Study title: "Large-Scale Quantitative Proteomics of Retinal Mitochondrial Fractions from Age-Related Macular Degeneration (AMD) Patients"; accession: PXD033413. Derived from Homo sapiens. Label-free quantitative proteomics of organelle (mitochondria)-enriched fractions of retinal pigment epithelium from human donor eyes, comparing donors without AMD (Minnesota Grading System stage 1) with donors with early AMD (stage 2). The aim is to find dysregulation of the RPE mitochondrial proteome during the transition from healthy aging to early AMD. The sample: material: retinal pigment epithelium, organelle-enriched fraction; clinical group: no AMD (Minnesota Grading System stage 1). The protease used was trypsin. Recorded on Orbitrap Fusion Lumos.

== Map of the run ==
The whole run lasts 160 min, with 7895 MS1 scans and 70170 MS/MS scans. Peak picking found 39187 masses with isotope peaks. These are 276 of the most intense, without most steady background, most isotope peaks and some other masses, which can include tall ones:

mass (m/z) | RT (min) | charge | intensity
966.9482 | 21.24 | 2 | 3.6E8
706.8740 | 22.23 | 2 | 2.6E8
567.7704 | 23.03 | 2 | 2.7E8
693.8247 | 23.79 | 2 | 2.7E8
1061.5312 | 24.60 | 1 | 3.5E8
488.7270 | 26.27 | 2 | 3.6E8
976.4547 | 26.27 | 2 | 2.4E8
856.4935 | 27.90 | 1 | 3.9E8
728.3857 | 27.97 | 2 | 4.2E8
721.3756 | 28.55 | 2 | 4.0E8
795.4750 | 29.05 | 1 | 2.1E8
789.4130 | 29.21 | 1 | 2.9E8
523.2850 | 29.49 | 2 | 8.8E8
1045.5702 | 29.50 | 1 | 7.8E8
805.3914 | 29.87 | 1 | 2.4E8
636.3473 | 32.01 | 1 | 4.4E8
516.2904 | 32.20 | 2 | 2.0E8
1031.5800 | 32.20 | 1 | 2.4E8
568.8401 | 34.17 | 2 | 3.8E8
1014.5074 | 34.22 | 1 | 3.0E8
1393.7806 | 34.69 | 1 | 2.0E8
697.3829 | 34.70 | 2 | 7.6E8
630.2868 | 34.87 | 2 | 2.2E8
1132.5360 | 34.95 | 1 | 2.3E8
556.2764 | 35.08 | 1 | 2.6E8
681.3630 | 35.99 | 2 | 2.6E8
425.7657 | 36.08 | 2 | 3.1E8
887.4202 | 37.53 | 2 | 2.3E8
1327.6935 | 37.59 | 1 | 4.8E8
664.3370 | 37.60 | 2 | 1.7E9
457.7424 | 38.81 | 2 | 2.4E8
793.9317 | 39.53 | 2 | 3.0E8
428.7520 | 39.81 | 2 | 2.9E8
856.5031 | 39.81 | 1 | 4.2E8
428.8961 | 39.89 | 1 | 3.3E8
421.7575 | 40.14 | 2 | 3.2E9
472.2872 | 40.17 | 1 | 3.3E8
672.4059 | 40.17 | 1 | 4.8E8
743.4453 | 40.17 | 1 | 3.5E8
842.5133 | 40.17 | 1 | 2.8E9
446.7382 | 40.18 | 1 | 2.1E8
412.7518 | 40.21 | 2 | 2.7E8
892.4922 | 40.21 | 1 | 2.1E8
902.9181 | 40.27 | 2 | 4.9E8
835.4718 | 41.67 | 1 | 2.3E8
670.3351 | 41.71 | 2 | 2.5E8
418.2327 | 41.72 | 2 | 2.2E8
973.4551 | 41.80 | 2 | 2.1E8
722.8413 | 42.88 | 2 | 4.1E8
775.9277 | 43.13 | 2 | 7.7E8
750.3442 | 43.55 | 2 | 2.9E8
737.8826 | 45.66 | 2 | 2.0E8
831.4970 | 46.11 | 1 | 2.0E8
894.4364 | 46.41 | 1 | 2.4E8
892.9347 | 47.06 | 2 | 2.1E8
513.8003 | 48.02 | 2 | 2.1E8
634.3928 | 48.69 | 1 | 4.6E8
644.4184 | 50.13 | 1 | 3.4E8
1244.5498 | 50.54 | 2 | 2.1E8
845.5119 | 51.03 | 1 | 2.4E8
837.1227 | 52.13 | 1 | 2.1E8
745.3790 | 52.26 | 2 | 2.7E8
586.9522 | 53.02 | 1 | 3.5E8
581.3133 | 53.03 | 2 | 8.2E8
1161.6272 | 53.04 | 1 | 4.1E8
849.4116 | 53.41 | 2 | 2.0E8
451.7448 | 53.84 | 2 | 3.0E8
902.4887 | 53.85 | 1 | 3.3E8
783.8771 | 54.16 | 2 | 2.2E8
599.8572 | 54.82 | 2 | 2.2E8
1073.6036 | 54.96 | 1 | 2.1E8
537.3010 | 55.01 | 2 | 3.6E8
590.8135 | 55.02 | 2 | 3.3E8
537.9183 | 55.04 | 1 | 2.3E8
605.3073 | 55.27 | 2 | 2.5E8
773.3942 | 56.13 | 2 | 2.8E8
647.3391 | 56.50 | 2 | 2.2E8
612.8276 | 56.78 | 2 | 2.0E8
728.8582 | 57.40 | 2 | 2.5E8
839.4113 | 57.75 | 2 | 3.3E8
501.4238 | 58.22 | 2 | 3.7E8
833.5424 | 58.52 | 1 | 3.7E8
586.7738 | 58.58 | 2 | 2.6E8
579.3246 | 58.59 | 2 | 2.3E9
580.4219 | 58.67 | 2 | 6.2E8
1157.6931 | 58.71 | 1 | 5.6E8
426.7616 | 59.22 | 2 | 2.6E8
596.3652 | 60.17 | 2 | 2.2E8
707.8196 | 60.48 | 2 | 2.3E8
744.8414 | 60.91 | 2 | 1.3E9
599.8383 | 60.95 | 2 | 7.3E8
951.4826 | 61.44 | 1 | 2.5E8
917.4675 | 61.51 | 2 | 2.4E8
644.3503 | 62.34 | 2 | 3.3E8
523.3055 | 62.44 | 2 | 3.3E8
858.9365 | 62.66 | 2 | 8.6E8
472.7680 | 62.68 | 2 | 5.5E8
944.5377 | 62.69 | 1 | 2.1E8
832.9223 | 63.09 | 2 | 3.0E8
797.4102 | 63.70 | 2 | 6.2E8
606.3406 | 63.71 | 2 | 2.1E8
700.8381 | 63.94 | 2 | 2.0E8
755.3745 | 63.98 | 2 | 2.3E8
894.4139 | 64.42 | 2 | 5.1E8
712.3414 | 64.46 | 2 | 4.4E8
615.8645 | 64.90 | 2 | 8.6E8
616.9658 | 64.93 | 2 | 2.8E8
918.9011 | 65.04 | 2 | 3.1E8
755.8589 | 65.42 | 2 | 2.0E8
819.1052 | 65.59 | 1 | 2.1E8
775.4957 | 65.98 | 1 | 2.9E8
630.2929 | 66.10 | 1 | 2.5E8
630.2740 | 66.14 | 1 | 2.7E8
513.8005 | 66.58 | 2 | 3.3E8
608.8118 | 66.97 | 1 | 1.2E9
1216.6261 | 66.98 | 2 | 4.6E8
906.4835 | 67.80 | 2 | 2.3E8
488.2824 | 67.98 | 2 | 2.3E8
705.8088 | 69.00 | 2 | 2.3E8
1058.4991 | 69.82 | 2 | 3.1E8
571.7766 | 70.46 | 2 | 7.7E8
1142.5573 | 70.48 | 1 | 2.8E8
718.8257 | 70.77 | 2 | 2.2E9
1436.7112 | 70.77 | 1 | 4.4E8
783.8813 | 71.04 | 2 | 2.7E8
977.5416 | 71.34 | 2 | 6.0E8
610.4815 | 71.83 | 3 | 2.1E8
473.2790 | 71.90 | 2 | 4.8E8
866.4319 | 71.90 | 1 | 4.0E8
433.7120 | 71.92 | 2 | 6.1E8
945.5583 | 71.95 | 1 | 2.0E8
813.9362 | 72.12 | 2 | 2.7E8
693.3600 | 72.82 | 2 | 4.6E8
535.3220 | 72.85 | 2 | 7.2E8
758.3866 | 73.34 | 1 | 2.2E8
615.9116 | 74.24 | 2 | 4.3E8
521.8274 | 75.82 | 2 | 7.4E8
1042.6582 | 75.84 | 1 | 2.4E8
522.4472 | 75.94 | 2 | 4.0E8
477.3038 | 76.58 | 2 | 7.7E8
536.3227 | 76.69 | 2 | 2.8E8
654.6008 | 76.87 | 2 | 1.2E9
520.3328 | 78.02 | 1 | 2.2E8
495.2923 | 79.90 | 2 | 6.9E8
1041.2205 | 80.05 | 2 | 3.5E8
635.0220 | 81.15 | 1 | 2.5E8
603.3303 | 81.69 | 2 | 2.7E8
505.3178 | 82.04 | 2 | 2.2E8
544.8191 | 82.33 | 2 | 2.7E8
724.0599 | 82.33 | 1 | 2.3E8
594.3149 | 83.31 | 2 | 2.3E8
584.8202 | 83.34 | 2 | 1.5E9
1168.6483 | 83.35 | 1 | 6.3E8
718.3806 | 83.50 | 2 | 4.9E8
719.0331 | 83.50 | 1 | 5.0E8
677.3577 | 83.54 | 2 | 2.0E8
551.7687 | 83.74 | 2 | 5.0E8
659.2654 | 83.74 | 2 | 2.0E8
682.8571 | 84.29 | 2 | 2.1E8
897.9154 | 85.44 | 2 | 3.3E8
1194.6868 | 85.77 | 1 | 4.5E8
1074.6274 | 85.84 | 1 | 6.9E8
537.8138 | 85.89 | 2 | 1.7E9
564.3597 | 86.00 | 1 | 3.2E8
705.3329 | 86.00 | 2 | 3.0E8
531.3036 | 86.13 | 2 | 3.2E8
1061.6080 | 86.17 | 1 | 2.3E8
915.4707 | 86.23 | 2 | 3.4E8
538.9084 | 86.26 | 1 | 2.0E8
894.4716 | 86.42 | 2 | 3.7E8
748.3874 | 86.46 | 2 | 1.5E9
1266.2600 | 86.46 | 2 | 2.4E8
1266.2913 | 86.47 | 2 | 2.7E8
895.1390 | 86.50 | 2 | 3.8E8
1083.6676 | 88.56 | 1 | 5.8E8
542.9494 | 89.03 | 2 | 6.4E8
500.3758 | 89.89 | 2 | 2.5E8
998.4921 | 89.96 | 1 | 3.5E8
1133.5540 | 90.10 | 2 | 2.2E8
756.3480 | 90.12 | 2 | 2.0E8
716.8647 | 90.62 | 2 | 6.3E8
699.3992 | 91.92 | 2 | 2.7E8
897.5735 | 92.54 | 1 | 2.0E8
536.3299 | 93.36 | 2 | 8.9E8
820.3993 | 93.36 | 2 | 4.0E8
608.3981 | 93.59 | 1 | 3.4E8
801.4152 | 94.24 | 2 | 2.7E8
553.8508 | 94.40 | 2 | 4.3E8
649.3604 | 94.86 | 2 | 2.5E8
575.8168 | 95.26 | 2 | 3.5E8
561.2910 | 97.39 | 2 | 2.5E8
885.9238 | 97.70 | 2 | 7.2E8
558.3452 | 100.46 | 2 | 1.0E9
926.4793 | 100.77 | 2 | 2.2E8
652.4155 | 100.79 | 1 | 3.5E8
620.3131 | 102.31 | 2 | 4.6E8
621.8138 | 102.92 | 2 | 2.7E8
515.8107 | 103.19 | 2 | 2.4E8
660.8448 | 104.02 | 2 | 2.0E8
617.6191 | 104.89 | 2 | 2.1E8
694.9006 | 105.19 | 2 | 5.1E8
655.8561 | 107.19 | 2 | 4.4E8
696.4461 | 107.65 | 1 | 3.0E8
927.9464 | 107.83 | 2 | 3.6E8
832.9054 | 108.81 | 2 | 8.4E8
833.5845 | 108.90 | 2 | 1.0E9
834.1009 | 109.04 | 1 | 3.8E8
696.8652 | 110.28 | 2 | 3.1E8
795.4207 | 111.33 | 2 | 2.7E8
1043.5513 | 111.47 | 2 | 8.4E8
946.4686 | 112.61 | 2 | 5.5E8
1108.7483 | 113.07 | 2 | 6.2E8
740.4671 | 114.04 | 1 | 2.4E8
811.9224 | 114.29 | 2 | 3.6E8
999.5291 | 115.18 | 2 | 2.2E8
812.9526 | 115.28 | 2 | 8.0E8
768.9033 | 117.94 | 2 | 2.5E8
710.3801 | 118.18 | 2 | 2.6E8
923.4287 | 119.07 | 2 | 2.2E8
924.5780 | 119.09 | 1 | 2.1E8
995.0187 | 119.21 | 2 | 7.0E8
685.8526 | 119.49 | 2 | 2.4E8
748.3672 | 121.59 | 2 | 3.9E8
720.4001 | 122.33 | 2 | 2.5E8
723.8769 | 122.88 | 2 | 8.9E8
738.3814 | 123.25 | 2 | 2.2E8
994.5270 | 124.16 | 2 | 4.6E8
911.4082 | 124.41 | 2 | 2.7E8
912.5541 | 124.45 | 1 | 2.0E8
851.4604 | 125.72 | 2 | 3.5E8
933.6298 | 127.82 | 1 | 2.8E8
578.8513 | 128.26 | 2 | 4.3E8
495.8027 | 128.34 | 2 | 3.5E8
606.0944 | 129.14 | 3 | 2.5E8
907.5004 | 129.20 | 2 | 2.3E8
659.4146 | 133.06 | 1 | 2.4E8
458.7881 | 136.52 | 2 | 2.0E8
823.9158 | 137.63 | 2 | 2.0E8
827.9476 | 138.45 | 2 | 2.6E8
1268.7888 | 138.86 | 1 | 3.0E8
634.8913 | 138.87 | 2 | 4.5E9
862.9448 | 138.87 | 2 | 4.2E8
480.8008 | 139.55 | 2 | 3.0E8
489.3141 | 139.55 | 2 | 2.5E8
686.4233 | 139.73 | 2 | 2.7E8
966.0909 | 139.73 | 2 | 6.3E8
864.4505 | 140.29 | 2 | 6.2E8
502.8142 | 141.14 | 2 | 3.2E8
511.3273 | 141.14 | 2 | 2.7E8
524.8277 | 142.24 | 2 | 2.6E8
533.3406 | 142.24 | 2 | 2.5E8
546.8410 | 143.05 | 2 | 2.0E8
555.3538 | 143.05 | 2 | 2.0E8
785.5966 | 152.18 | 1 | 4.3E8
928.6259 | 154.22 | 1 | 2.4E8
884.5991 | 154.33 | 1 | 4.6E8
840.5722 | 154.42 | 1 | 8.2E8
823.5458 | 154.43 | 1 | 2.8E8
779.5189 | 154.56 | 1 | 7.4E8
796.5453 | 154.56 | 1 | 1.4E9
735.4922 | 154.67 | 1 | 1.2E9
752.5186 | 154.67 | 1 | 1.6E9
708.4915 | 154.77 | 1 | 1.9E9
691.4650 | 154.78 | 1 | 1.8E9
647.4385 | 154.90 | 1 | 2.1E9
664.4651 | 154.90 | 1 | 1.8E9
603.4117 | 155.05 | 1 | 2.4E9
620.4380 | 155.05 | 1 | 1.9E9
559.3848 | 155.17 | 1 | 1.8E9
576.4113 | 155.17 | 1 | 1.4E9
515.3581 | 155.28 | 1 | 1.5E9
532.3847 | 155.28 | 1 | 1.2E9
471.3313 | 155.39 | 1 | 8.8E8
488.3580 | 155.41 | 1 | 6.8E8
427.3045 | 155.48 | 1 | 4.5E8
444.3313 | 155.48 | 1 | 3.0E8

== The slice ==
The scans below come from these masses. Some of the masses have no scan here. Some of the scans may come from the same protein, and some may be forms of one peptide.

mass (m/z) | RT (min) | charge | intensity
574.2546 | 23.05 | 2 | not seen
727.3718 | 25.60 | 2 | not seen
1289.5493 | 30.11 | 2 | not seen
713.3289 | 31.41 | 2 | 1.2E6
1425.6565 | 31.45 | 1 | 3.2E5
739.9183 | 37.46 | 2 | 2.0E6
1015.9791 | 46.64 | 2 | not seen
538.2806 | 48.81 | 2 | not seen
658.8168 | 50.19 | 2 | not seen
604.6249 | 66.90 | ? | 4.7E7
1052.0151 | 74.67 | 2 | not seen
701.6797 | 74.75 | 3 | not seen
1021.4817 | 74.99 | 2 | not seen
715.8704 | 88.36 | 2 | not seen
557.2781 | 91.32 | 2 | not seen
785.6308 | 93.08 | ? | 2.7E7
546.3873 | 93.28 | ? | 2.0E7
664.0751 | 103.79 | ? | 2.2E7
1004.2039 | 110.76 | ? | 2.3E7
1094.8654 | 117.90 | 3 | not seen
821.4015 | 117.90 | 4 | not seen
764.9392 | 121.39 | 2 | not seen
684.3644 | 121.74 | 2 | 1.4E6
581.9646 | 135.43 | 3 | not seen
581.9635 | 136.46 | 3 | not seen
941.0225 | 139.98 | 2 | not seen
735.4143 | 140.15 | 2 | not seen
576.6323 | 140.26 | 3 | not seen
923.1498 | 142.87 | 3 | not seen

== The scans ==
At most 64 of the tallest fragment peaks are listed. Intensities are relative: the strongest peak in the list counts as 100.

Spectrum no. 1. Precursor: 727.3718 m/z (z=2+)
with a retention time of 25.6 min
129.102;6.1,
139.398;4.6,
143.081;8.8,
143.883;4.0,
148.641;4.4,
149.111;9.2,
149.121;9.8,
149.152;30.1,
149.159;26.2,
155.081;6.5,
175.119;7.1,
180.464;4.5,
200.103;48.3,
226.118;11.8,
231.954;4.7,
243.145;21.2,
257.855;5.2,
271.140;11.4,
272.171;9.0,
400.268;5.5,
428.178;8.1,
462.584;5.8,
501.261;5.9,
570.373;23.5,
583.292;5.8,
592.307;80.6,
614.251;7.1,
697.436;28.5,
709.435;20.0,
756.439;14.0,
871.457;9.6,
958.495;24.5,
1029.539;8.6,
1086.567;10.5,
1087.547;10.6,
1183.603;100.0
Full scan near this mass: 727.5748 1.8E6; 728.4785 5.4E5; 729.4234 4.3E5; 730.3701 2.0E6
Hits: {"AAGAPGASDADGLKPR": 0.99}
From: Beta/gamma crystallin domain-containing protein 1 (CRYBG1, Q9Y4K1)
Peak assignments: 1183.603 y12, 592.307 y12++, 200.103 b3, 958.495 y9, 570.373 y5, 243.145 a4, 756.439 y7, 226.118 GAP internal, 271.140 b4, 1086.567 y11, 871.457 y8, 272.171 y2, 143.081 b2, 1029.539 y10, 428.178 PGASD internal, 175.119 y1, 155.081 PG internal, 583.292 b8, 400.268 y3

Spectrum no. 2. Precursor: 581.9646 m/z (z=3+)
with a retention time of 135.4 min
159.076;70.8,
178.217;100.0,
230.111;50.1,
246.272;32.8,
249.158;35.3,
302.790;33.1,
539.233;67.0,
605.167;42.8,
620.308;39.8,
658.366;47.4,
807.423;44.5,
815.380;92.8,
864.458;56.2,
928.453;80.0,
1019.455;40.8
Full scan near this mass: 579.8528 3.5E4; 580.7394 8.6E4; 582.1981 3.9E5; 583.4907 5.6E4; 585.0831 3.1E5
Hits: {"SAAIYNPVIYIMM[Oxidation]NK": 0.50, "SAAIYNPVIYIM[Oxidation]MNK": 0.40}
From: Rhodopsin (RHO, P08100)
Peak assignments for the leading candidate: 815.380 y6, 928.453 y7, 159.076 b2, 539.233 y4, 864.458 y7-CH4SO, 230.111 b3, 620.308 b6

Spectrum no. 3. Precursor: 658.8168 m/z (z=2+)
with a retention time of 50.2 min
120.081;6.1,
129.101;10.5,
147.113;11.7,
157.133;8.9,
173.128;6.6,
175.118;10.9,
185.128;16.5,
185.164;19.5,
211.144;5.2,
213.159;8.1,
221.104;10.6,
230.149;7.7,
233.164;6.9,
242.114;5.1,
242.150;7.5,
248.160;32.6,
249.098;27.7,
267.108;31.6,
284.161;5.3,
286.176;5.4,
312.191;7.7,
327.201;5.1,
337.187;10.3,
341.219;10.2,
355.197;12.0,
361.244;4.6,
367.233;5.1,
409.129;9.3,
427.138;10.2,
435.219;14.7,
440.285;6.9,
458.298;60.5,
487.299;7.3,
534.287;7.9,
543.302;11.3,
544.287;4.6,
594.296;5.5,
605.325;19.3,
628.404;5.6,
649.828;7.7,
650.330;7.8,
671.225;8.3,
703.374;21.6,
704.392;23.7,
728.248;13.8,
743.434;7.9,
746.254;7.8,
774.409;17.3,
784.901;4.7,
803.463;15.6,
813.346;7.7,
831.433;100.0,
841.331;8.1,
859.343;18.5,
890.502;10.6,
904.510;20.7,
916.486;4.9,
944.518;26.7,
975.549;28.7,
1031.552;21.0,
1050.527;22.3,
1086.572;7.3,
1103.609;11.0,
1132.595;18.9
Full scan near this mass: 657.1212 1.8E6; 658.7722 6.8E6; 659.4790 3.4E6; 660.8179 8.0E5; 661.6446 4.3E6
Hits: {"EHC[Carbamidomethyl]FDGIPITK": 0.99}
From: Coronin-2B (CORO2B, Q9UQ03)
Peak assignments: 458.298 y4, 248.160 y2, 267.108 b2, 249.098 b2-H2O, 1050.527 y9, 859.343 b7, 728.248 b6-H2O, 147.113 y1, 890.502 y8, 129.101 y1-H2O, 427.138 b3, 409.129 b3-H2O, 671.225 b5-H2O, 841.331 b7-H2O, 743.434 y7, 746.254 b6, 230.149 y2-H2O, 312.191 PIT internal, 440.285 y4-H2O, 120.081 immonium F, 628.404 y6, 594.296 y10++, 361.244 y3
Probably mixed in: LATSLGASEQALR [z=2] - 175.118 y1, 185.128 b2, 286.176 b3, 487.299 y4, 703.374 y6, 774.409 y7, 831.433 y8, 944.518 y9, 1031.552 y10, 1132.595 y11

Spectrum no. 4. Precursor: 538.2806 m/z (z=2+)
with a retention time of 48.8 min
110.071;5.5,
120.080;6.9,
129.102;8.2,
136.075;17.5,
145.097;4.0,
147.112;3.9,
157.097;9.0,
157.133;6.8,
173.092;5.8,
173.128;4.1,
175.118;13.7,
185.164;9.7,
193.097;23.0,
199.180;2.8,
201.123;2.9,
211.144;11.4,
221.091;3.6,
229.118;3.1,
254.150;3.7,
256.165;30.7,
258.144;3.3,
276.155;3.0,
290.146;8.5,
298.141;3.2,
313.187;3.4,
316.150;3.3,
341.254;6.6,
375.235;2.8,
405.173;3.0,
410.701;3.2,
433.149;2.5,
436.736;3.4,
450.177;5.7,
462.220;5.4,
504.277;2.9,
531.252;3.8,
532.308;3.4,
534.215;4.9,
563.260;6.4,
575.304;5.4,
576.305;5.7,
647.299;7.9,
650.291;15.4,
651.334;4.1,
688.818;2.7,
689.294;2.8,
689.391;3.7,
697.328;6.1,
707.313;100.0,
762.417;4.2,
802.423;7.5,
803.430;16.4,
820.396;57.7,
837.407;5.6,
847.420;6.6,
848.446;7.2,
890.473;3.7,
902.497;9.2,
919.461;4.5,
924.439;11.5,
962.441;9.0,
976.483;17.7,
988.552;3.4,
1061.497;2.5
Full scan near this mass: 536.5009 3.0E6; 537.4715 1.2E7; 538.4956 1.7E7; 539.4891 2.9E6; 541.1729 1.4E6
Hits: {"VGVIGSIC[Carbamidomethyl]DR": 0.99}
From: Multiple epidermal growth factor-like domains protein 9 (MEGF9, Q9H1U4)
Peak assignments: 707.313 y6, 820.396 y7, 256.165 b3, 976.483 y9, 650.291 y5, 175.118 y1, 157.097 b2, 290.146 y2, 129.102 a2, 563.260 y4, 450.177 y3, 919.461 y8, 173.128 SI-CO internal, 258.144 IGS internal, 410.701 y7++, 201.123 SI internal, 433.149 y3-NH3

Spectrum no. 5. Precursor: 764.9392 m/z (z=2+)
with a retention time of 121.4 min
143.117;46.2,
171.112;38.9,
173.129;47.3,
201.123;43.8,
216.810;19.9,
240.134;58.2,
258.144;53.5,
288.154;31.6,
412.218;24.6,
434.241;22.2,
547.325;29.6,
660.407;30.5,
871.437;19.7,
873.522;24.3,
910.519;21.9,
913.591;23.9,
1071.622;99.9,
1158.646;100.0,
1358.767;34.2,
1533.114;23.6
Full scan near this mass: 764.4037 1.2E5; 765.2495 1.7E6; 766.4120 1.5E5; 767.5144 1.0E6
Hits: {"AVSISPTNVILTWK": 0.99}
From: Receptor-type tyrosine-protein phosphatase eta (PTPRJ, Q12913)
Peak assignments: 1158.646 y10, 1071.622 y9, 240.134 b3-H2O, 258.144 b3, 173.129 SI-CO internal, 143.117 a2, 201.123 SI internal, 171.112 b2, 1358.767 y12, 288.154 SIS internal, 660.407 y5, 547.325 y4, 412.218 PTNV internal, 873.522 y7, 434.241 y3

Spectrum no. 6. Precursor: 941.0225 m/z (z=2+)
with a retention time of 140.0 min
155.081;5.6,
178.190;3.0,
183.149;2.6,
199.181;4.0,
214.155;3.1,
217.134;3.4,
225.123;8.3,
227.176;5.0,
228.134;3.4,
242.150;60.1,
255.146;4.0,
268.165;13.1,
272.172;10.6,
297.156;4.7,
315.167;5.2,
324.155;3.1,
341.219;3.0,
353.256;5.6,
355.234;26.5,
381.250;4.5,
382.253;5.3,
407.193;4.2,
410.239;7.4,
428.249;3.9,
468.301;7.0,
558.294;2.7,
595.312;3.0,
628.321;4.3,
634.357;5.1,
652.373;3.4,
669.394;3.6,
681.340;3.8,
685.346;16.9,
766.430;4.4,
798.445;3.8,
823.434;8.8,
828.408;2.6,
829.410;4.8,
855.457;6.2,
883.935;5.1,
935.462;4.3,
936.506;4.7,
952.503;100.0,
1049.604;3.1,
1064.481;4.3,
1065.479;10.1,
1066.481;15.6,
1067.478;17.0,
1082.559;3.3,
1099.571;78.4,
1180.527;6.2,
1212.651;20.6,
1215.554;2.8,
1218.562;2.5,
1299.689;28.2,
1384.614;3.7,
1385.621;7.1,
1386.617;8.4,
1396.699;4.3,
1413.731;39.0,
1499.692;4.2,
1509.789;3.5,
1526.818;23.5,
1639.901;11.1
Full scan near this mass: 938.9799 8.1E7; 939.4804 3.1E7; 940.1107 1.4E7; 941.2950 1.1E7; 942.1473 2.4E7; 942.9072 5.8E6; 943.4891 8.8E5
Hits: {"LQILNSIFPGIGC[Carbamidomethyl]PVPR": 0.99}
From: E3 ubiquitin-protein ligase MARCHF5 (MARCHF5, Q9NX47)
Peak assignments: 952.503 y9, 1099.571 y10, 242.150 b2, 1299.689 y12, 355.234 b3, 1526.818 y14, 1212.651 y11, 685.346 y6, 268.165 PGI internal, 1639.901 y15, 272.172 y2, 225.123 b2-NH3, 855.457 y8, 155.081 PG internal, 315.167 LNS internal, 227.176 IL internal, 297.156 LNS-H2O internal, 628.321 y5, 1396.699 y13-NH3, 199.181 IL-CO internal, 255.146 y2-NH3, 428.249 ILNS internal, 669.394 b6, 1509.789 y14-NH3, 228.134 LN internal, 652.373 b6-NH3, 214.155 a2, 341.219 ILN internal

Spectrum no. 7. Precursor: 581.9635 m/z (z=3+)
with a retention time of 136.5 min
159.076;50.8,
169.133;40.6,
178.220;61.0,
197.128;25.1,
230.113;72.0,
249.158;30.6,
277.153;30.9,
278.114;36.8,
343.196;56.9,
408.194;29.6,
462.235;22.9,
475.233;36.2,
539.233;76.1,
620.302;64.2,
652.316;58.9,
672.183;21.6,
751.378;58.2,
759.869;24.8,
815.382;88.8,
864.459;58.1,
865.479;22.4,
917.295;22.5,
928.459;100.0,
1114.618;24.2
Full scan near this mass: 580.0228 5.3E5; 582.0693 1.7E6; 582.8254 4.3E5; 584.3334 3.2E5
Hits: {"SAAIYNPVIYIMM[Oxidation]NK": 0.70, "SAAIYNPVIYIM[Oxidation]MNK": 0.30}
From: Rhodopsin (RHO, P08100)
Peak assignments for the leading candidate: 928.459 y7, 815.382 y6, 539.233 y4, 230.113 b3, 620.302 b6, 652.316 y5, 751.378 y6-CH4SO, 864.459 y7-CH4SO, 343.196 b4, 159.076 b2, 169.133 PV-CO internal, 278.114 YN internal, 475.233 y4-CH4SO, 277.153 IY internal, 249.158 IY-CO internal, 408.194 y3, 197.128 PV internal, 462.235 AIYN internal

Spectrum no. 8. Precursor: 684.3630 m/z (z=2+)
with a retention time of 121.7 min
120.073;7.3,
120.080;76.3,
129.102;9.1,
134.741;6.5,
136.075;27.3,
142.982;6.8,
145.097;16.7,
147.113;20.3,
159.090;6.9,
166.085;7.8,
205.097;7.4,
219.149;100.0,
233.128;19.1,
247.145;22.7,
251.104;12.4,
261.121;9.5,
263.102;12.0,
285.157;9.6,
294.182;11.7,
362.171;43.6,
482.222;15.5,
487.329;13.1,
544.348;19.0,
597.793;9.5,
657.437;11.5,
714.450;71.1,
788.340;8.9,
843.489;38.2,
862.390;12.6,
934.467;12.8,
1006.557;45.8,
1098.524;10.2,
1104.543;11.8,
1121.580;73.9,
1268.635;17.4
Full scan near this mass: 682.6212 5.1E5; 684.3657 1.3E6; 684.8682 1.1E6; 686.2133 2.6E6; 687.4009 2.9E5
Hits: {"VFDYEGLGNLLK": 0.99}
From: Dedicator of cytokinesis protein 5 (DOCK5, Q9H7D0)
Peak assignments: 219.149 a2, 120.080 immonium F, 1121.580 y10, 714.450 y7, 1006.557 y9, 362.171 b3, 843.489 y8, 136.075 immonium Y, 247.145 b2, 147.113 y1, 544.348 y5, 1268.635 y11, 487.329 y4, 263.102 FD internal, 1104.543 y10-NH3, 657.437 y6, 285.157 LGN internal, 129.102 y1-H2O

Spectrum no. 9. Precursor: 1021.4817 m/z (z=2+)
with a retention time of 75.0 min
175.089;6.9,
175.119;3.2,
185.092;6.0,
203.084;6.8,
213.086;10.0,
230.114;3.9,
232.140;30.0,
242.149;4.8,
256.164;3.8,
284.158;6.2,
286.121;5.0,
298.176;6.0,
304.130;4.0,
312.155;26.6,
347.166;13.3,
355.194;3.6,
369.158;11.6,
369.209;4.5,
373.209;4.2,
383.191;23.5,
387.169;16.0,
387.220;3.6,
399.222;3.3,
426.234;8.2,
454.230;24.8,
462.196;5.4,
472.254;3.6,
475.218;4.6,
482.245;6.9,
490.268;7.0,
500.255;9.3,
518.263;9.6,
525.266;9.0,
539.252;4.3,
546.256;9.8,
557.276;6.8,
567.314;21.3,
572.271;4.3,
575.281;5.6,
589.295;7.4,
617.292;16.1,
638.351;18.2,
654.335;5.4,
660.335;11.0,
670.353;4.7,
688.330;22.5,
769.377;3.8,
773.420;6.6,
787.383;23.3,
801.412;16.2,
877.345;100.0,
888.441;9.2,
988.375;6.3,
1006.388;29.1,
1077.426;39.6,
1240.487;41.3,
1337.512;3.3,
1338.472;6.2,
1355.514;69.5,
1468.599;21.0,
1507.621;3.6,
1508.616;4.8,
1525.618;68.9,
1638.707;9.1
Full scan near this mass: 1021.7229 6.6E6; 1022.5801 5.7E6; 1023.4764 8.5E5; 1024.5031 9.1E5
Hits: no confident match
Part of the spectrum fits: AMTTLGIDYAEPSC[Carbamidomethyl]ADDGR [z=2] - 175.119 y1, 203.084 b2, 232.140 y2, 304.130 b3, 347.166 y3, 462.196 y4, 518.263 b5, 575.281 b6, 877.345 y8, 1006.388 y9, 1077.426 y10, 1240.487 y11, 1355.514 y12, 1468.599 y13, 1525.618 y14, 1638.707 y15

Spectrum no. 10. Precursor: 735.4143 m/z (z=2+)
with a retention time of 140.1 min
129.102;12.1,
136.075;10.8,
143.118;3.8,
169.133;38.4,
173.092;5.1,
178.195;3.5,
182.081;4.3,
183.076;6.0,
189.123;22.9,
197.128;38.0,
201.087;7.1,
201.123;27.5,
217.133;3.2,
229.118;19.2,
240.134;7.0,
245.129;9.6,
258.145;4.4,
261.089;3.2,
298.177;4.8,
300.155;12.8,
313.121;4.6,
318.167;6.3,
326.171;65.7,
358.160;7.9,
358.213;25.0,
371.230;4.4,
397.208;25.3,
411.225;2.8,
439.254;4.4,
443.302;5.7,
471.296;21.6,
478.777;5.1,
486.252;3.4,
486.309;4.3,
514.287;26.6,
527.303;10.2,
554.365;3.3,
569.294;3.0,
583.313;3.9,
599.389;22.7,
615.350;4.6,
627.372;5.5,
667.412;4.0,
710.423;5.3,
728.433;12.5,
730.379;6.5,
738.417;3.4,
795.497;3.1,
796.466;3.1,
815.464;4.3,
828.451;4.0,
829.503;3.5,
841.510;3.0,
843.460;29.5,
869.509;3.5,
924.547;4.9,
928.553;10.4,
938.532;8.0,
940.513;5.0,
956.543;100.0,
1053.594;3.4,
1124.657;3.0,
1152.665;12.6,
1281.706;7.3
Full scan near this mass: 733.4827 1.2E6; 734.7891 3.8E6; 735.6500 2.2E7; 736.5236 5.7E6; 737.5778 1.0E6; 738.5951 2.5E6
Hits: {"DLEKPFLLPVEAV": 0.99}
From: Elongation factor Tu, mitochondrial (TUFM, P49411)
Peak assignments: 956.543 b8, 326.171 PVE internal, 169.133 PV-CO internal, 197.128 PV internal, 843.460 b7, 201.123 a2, 514.287 y5, 397.208 PVEA internal, 358.213 PFL internal, 189.123 y2, 471.296 PFLL internal, 229.118 b2, 300.155 y3-H2O, 1152.665 b10, 928.553 a8, 527.303 b9++, 245.129 PF internal, 938.532 b8-H2O, 358.160 b3, 1281.706 b11, 201.087 EA internal, 240.134 EK-H2O internal, 730.379 b6, 318.167 y3, 183.076 EA-H2O internal, 627.372 y6, 173.092 EA-CO internal, 478.777 b8++, 258.145 EK internal, 371.230 LEK internal, 439.254 LPVE internal, 486.309 KPFL internal, 815.464 a7, 667.412 PFLLPV internal, 583.313 b5, 869.509 y8-H2O, 1053.594 b9, 486.252 b4, 217.133 PF-CO internal

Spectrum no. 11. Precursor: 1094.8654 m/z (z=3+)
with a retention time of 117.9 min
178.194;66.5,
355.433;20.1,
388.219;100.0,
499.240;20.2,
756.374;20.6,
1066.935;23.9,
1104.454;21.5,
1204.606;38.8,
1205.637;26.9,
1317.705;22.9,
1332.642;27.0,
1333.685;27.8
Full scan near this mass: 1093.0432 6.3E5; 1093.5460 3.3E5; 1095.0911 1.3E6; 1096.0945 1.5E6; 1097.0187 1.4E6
Hits: {"DSGFVHIHTPIITSNDSEGAGELFQLEPSGK": 0.60, "something unlisted": 0.40}
From: Asparaginyl-tRNA synthetase (NARS2, Q96I59), if the peptide is right
Peak assignments: 388.219 y4, 1204.606 b11, 1317.705 b12, 756.374 b7

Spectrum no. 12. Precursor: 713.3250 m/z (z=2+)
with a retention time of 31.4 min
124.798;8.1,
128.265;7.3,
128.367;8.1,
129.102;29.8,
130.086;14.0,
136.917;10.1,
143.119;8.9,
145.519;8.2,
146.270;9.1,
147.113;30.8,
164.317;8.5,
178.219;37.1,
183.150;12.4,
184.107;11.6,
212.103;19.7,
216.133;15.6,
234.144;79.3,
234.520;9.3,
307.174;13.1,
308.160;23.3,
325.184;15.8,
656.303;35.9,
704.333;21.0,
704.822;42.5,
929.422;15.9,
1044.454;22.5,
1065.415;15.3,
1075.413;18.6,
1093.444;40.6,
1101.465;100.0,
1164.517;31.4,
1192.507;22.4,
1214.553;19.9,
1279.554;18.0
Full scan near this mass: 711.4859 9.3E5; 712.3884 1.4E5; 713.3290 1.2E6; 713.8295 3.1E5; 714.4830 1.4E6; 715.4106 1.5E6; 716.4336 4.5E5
Hits: {"NPLGDDEASATVSK, carrying a sodium ion in place of a proton (+21.982 Da) at an undetermined site": 0.90}
From: Rhodopsin (RHO, P08100)
Peak assignments: 1101.465 y11, 234.144 y2, 704.822 precursor-NH3++, 1093.444 b11, 656.303 y13++, 1164.517 a12, 147.113 y1, 129.102 y1-H2O, 308.160 b3-NH3, 1044.454 y10, 1192.507 b12, 704.333 precursor-H2O++, 1214.553 y12, 212.103 b2, 1075.413 b11-H2O, 1279.554 b13, 929.422 y9, 325.184 b3, 216.133 y2-H2O, 130.086 y1-NH3, 307.174 b3-H2O, 184.107 a2

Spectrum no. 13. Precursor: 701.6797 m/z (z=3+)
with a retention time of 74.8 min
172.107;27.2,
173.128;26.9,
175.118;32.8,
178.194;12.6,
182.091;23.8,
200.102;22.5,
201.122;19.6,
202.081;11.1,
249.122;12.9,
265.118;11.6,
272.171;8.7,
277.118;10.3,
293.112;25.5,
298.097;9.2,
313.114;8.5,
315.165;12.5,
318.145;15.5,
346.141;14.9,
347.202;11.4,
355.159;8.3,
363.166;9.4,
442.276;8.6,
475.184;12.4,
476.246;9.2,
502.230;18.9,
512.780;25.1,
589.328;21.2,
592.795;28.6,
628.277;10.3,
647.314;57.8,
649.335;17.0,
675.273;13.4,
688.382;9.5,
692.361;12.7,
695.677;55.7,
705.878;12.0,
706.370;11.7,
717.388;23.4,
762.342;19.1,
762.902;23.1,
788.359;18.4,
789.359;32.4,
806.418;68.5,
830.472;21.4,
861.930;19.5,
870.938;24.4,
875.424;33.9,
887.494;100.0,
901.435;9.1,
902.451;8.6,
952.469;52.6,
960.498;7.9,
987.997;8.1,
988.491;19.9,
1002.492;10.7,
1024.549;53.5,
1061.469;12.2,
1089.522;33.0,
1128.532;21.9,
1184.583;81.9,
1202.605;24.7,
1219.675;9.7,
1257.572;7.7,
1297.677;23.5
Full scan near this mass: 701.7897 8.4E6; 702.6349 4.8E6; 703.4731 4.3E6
Hits: {"QAYESNLIC[Carbamidomethyl]HGLQLEATR": 0.99}
From: Anoctamin-6 (ANO6, Q4KMQ2)
Peak assignments: 887.494 y8, 1184.583 y10, 806.418 y14++, 695.677 precursor-H2O+++, 1024.549 y9, 952.469 y16++, 175.118 y1, 592.795 y10++, 172.107 a2, 293.112 YE internal, 512.780 y9++, 870.938 y15++, 182.091 b2-H2O, 1297.677 y11, 717.388 y6, 762.902 y13++, 200.102 b2, 830.472 y7, 589.328 y5, 861.930 y15-H2O++, 788.359 b7-H2O, 649.335 y11++, 346.141 b3-NH3, 675.273 b6-H2O, 315.165 SNL internal, 475.184 b4-NH3, 1061.469 b9-H2O, 705.878 y12++, 265.118 YE-CO internal, 347.202 y3, 202.081 SN internal, 628.277 b11-H2O++, 363.166 b3, 476.246 y4, 298.097 C[Carbamidomethyl]H internal, 901.435 b8-H2O, 987.997 y17++

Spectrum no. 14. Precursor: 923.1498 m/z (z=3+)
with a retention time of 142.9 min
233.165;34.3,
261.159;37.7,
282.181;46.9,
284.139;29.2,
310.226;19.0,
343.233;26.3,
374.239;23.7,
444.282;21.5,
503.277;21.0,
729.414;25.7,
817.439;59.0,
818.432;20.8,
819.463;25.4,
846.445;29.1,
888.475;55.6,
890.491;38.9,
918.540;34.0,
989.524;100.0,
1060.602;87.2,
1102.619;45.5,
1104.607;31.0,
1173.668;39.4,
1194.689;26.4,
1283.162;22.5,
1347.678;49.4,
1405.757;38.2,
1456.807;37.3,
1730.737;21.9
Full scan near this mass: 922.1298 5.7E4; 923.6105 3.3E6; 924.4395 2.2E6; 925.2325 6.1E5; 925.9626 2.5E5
Hits: {"VSLLLTNTFDLEDGFLTASNLEQVK": 0.90}
From: Sodium- and chloride-dependent transporter XTRP3 (SLC6A20, Q9NP91)
Peak assignments: 989.524 y9, 817.439 y7, 888.475 y8, 282.181 b3-H2O, 374.239 y3, 503.277 y4

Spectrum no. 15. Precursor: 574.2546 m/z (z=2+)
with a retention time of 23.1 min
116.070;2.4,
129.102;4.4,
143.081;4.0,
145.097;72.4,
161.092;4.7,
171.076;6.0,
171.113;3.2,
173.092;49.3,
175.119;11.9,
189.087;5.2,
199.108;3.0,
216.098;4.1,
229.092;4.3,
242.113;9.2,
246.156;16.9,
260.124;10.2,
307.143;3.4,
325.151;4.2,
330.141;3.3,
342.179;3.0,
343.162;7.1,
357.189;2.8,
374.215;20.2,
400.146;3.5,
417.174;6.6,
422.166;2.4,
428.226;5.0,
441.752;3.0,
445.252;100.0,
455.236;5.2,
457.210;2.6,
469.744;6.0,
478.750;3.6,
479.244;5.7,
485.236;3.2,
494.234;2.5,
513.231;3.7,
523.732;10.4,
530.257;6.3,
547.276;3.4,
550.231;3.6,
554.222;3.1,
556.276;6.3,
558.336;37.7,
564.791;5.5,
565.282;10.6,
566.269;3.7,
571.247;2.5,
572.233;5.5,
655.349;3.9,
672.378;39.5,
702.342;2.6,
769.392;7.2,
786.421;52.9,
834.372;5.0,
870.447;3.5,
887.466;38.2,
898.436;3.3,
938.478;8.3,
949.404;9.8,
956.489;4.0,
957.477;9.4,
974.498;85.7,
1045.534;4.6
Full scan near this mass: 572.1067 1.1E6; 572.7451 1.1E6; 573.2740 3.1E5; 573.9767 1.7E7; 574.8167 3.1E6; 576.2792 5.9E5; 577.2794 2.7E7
Hits: {"TPDGNLDQC[Carbamidomethyl]K": 0.90}
From: High affinity cationic amino acid transporter 1 (SLC7A1, P30825)
Peak assignments: 523.732 y9++, 949.404 y8, 834.372 y7, 129.102 y1-H2O, 550.231 y4, 307.143 y2, 171.113 a2, 199.108 b2
Probably mixed in: TASTNNIAQAR [z=2] - 173.092 b2, 175.119 y1, 246.156 y2, 260.124 b3, 374.215 y3, 445.252 y4, 558.336 y5, 672.378 y6, 702.342 b7, 786.421 y7, 887.466 y8, 974.498 y9, 1045.534 y10

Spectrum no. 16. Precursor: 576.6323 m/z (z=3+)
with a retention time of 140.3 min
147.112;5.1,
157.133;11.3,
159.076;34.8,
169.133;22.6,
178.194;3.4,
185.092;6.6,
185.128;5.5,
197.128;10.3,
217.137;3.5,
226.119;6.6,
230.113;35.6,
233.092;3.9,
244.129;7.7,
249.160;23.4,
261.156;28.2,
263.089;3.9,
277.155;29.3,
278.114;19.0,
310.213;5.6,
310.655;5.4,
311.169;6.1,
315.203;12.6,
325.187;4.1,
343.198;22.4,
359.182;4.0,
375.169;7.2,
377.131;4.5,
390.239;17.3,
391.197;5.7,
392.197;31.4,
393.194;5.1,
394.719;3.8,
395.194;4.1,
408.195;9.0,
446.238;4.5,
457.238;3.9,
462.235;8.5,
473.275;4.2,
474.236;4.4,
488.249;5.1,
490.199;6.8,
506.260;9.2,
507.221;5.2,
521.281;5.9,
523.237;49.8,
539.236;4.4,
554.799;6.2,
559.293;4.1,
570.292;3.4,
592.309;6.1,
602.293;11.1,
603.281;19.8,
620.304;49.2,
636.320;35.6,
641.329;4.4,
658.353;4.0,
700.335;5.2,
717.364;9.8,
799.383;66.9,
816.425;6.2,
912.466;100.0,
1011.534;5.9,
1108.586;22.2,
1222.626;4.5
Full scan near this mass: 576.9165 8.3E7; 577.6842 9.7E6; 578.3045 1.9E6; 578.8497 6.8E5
Hits: {"SAAIYNPVIYIMMNK": 0.99}
From: Rhodopsin (RHO, P08100)
Peak assignments: 912.466 y7, 799.383 y6, 523.237 y4, 620.304 b6, 230.113 b3, 636.320 y5, 159.076 b2, 392.197 y3, 277.155 IY internal, 261.156 y2, 249.160 IY-CO internal, 169.133 PV-CO internal, 343.198 b4, 1108.586 y9, 603.281 b6-NH3, 278.114 YN internal, 390.239 IYI internal, 315.203 a4, 157.133 AI-CO internal, 602.293 b6-H2O, 197.128 PV internal, 717.364 b7, 506.260 b5, 408.195 YIM internal, 462.235 AIYN internal, 244.129 y2-NH3, 375.169 y3-NH3, 816.425 b8, 554.799 y9++, 592.309 a6, 311.169 NPV internal, 1011.534 y8, 521.281 IYIM internal, 391.197 IYN internal, 310.213 PVI internal, 185.128 AI internal, 700.335 b7-NH3, 488.249 b5-H2O, 147.112 y1, 377.131 MMN internal, 1222.626 y10, 474.236 YNPV internal, 539.236 YIMM internal, 473.275 PVIY internal, 325.187 b4-H2O, 263.089 MM internal

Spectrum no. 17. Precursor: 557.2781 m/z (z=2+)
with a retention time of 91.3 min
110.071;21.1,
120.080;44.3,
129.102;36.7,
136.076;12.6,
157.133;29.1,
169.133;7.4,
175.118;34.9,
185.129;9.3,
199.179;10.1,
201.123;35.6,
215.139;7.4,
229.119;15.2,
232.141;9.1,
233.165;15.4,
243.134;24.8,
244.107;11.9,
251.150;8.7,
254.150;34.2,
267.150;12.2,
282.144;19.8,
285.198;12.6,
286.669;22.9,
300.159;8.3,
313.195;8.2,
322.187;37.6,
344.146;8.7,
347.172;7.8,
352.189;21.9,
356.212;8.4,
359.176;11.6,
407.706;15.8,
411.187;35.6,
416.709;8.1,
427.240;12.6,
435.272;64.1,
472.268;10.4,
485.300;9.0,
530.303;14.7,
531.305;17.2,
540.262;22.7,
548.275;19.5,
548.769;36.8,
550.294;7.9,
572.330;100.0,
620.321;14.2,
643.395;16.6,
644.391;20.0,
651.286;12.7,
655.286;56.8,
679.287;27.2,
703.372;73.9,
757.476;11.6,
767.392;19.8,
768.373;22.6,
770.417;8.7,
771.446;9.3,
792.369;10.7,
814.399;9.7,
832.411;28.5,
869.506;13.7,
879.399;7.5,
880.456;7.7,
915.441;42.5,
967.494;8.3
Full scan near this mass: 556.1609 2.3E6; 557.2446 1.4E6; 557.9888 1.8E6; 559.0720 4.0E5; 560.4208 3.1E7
Hits: {"[Gln->pyro-Glu]-QGIEMHLFR": 0.99}
From: Beta-2-syntrophin (SNTB2, Q13425)
Peak assignments: 572.330 y4, 703.372 y5, 435.272 y3, 120.080 immonium F, 322.187 y2, 548.769 precursor-NH3++, 411.187 b4, 175.118 y1, 254.150 a3, 832.411 y6, 679.287 b6, 243.134 IE internal, 286.669 y4++, 352.189 y5++, 110.071 immonium H, 282.144 b3, 548.275 precursor-H2O++, 407.706 y6-H2O++, 792.369 b7, 814.399 y6-H2O, 251.150 HL internal, 416.709 y6++, 215.139 IE-CO internal

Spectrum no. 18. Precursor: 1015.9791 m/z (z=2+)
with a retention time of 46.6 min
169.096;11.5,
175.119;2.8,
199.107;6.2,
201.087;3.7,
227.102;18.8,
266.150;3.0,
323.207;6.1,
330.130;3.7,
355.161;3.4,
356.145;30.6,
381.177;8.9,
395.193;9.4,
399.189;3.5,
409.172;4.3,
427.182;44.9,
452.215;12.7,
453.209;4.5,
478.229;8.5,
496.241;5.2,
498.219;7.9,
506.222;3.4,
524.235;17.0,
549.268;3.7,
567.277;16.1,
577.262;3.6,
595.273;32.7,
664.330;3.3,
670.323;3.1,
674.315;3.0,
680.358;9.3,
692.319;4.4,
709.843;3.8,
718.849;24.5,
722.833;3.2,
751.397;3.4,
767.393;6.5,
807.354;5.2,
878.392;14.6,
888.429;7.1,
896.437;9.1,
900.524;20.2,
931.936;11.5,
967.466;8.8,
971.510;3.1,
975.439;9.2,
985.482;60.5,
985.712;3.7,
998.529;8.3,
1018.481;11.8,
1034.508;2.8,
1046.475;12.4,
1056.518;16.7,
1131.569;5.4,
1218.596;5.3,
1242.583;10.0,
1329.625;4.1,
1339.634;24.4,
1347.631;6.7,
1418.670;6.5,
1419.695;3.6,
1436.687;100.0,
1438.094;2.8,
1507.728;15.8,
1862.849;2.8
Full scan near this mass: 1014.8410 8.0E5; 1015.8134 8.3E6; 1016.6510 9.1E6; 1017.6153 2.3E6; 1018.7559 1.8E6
Hits: {"PAPEEAPPGEAPPKEDLSEA": 0.99}
From: Rod outer segment membrane protein 1 (ROM1, Q03395)
Peak assignments: 1436.687 y14, 985.482 y9, 427.182 APEE internal, 595.273 b6, 356.145 PEE internal, 718.849 y14++, 1339.634 y13, 227.102 PE internal, 524.235 b5, 1056.518 y10, 567.277 a6, 1507.728 y15, 452.215 PPGEA internal, 1046.475 b11, 1018.481 a11, 931.936 y18++, 169.096 b2, 1242.583 y12, 395.193 b4, 680.358 PPKEDL internal, 975.439 b10, 381.177 PPGE internal, 888.429 y8, 1418.670 y14-H2O, 199.107 PE-CO internal, 323.207 PPK internal, 496.241 a5, 692.319 b7, 709.843 y14-H2O++, 549.268 PPGEAP internal, 201.087 y2-H2O, 330.130 EEA internal, 577.262 b6-H2O, 506.222 b5-H2O, 355.161 PGEA internal, 664.330 a7, 670.323 y13++, 266.150 b3, 674.315 b7-H2O, 1862.849 y18

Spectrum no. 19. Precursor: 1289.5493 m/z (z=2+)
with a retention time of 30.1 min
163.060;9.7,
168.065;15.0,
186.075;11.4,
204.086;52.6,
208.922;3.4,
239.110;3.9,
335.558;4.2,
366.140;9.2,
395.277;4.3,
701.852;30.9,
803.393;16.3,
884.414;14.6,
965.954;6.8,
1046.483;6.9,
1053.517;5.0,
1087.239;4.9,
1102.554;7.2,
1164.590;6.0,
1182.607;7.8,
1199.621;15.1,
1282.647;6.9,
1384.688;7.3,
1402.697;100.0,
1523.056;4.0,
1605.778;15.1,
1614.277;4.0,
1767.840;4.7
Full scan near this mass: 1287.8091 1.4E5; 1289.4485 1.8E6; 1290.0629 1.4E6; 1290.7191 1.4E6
Hits: {"HTNMN[Glycan:HexNAc2Hex6]LTQLK": 0.90}
From: Serum paraoxonase/arylesterase 2 (PON2, Q15165)
Peak assignments: 1402.697 Y1, 204.086 HexNAc, 701.852 Y1++, 803.393 Y2++, 1199.621 Y0, 1605.778 Y2, 168.065 HexNAc-2H2O, 884.414 Y3++, 186.075 HexNAc-H2O, 366.140 HexHexNAc, 1046.483 Y5++, 1053.517 b9, 1767.840 Y3, 239.110 b2

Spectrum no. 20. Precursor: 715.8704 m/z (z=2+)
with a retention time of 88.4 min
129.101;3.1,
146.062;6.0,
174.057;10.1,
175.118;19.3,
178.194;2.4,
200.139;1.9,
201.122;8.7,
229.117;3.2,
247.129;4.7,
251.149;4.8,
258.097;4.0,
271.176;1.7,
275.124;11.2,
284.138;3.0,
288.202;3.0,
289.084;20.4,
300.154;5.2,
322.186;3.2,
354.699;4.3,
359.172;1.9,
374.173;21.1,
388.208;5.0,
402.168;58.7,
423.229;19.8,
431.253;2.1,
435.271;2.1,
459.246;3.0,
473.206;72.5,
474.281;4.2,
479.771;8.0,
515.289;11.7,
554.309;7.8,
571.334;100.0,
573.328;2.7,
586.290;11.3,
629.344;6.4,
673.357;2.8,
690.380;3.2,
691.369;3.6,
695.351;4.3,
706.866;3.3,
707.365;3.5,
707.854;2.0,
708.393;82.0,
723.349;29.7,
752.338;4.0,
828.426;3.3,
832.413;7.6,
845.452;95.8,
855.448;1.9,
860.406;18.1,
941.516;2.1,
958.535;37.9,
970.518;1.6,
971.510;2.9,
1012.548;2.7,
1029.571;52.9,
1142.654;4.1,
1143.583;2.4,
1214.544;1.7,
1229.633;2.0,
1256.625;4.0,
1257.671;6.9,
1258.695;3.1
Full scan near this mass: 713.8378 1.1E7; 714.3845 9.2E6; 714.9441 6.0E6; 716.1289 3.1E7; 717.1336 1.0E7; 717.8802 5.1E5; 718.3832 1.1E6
Hits: {"[Acetyl]-MDIAIHHPWIR": 0.99}
From: Alpha-crystallin B chain (CRYAB, P02511)
Peak assignments: 571.334 y4, 845.452 y6, 708.393 y5, 473.206 b4, 402.168 b3, 1029.571 y8, 958.535 y7, 723.349 b6, 374.173 a3, 289.084 b2, 423.229 y6++, 175.118 y1, 860.406 b7, 515.289 y8++, 586.290 b5, 275.124 HH internal, 174.057 b1, 201.122 DI-CO internal, 479.771 y7++, 554.309 y4-NH3, 832.413 a7, 1257.671 y10, 629.344 y10++, 146.062 a1, 300.154 DIA internal, 388.208 IHH internal, 251.149 IH internal, 247.129 HH-CO internal, 695.351 a6, 354.699 y5++, 474.281 y3, 1142.654 y9, 1256.625 b10, 691.369 y5-NH3, 707.365 precursor-H2O++ M+1, 706.866 precursor-H2O++, 828.426 y6-NH3, 322.186 AIH internal, 229.117 DI internal, 459.246 AIHH internal, 284.138 PW internal, 288.202 y2, 1012.548 y8-NH3, 435.271 IAIH internal, 941.516 y7-NH3, 271.176 y2-NH3

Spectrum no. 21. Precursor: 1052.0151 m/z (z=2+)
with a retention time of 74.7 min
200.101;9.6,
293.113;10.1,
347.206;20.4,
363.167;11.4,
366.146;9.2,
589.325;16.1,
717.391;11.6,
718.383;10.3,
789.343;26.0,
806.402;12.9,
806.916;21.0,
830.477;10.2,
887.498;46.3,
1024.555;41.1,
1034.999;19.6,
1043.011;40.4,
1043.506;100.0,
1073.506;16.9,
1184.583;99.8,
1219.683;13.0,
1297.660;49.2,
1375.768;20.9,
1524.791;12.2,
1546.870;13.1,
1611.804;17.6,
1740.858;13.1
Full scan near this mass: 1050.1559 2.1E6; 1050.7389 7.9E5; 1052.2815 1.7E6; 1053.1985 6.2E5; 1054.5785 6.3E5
The same neutral mass as scan 13, at another charge and at about the same time. Shared peaks include scan 13's y5, y6, y7, y8, y9, y10, y11 and y14++.
Hits: {"QAYESNLIC[Carbamidomethyl]HGLQLEATR": 0.99}
From: Anoctamin-6 (ANO6, Q4KMQ2)
Peak assignments: 1043.506 precursor-NH3++, 1184.583 y10, 1297.660 y11, 887.498 y8, 1024.555 y9, 1043.011 precursor-H2O++, 789.343 b7-NH3, 347.206 y3, 1611.804 y14, 589.325 y5, 1740.858 y15, 806.402 y14++, 1524.791 y13, 717.391 y6, 363.167 b3, 830.477 y7, 293.113 YE internal, 200.101 b2

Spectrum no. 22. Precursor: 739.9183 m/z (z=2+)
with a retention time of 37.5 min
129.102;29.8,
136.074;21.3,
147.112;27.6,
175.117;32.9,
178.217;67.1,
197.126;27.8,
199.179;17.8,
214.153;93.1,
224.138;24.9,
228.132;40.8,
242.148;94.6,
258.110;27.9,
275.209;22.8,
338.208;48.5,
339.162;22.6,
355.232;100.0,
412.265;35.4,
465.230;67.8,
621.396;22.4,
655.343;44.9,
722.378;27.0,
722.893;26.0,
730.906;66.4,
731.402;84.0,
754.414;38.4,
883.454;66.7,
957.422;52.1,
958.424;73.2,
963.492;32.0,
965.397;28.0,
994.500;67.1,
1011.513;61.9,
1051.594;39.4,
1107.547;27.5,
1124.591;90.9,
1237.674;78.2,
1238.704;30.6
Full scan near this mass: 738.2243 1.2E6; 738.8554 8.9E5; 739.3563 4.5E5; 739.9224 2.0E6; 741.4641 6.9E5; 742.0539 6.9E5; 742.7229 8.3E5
Hits: {"QLLLQEVENHKK": 0.99}
From: Vesicle transport protein SEC20 (BNIP1, Q12981)
Peak assignments: 355.232 b3, 242.148 b2, 214.153 a2, 1124.591 y9, 731.402 precursor-NH3++, 1237.674 y10, 994.500 y8-NH3, 883.454 y7, 730.906 precursor-H2O++, 1011.513 y8, 338.208 b3-NH3, 655.343 y5, 754.414 y6, 412.265 y3, 129.102 y1-H2O, 147.112 y1, 224.138 b2-H2O, 275.209 y2

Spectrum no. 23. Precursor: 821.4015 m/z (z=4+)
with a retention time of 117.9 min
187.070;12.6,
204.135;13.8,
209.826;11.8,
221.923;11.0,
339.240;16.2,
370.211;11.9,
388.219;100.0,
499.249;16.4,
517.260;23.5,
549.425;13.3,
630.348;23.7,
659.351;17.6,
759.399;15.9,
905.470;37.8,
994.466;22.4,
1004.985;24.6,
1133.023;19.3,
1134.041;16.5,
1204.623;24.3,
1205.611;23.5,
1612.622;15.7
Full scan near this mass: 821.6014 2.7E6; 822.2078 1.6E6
Hits: {"DSGFVHIHTPIITSNDSEGAGELFQLEPSGK": 0.90}
From: Asparaginyl-tRNA synthetase (NARS2, Q96I59)
Peak assignments: 388.219 y4, 905.470 y8, 1204.623 b11, 630.348 y6, 517.260 y5, 994.466 b9, 1133.023 b22++, 659.351 b12++, 499.249 y5-H2O, 204.135 y2, 187.070 EG internal, 370.211 y4-H2O

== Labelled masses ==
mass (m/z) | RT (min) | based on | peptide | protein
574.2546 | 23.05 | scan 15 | TPDGNLDQC[Carbamidomethyl]K | SLC7A1
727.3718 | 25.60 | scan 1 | AAGAPGASDADGLKPR | CRYBG1
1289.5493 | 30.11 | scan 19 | HTNMN[Glycan:HexNAc2Hex6]LTQLK | PON2
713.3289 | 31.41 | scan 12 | NPLGDDEASATVSK plus a sodium ion in place of a proton (+21.982 Da), site not determined | RHO
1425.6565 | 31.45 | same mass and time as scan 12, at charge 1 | NPLGDDEASATVSK with a sodium ion in place of a proton (+21.982 Da); the site is not settled | RHO
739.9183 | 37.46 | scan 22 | QLLLQEVENHKK | BNIP1
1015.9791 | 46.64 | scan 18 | PAPEEAPPGEAPPKEDLSEA | ROM1
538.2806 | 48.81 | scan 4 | VGVIGSIC[Carbamidomethyl]DR | MEGF9
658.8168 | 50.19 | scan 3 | EHC[Carbamidomethyl]FDGIPITK | CORO2B
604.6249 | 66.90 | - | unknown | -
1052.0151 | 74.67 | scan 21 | QAYESNLIC[Carbamidomethyl]HGLQLEATR | ANO6
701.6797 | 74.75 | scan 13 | QAYESNLIC[Carbamidomethyl]HGLQLEATR | ANO6
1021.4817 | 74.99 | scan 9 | unknown | -
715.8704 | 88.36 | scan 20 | [Acetyl]-MDIAIHHPWIR | CRYAB
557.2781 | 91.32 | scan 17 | [Gln->pyro-Glu]-QGIEMHLFR | SNTB2
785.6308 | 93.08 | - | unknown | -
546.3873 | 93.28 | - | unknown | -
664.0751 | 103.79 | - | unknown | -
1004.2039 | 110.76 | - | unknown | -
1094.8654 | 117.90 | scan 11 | DSGFVHIHTPIITSNDSEGAGELFQLEPSGK (uncertain) | NARS2, if the peptide is right
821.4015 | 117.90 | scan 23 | DSGFVHIHTPIITSNDSEGAGELFQLEPSGK | NARS2
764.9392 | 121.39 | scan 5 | AVSISPTNVILTWK | PTPRJ
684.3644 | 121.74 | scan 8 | VFDYEGLGNLLK | DOCK5
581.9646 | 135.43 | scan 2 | SAAIYNPVIYIMM[Oxidation]NK (site uncertain) | RHO
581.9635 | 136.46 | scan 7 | SAAIYNPVIYIMM[Oxidation]NK (site uncertain) | RHO
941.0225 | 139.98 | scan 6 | LQILNSIFPGIGC[Carbamidomethyl]PVPR | MARCHF5
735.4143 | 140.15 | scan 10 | DLEKPFLLPVEAV | TUFM
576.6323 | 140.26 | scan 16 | SAAIYNPVIYIMMNK | RHO
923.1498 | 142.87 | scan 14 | VSLLLTNTFDLEDGFLTASNLEQVK | SLC6A20

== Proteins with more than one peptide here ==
- Scans 2, 7, 12 and 16: 2 peptides of Rhodopsin (RHO, P08100). These scans cover residues 297-311 and 326-339 of its 348 residues.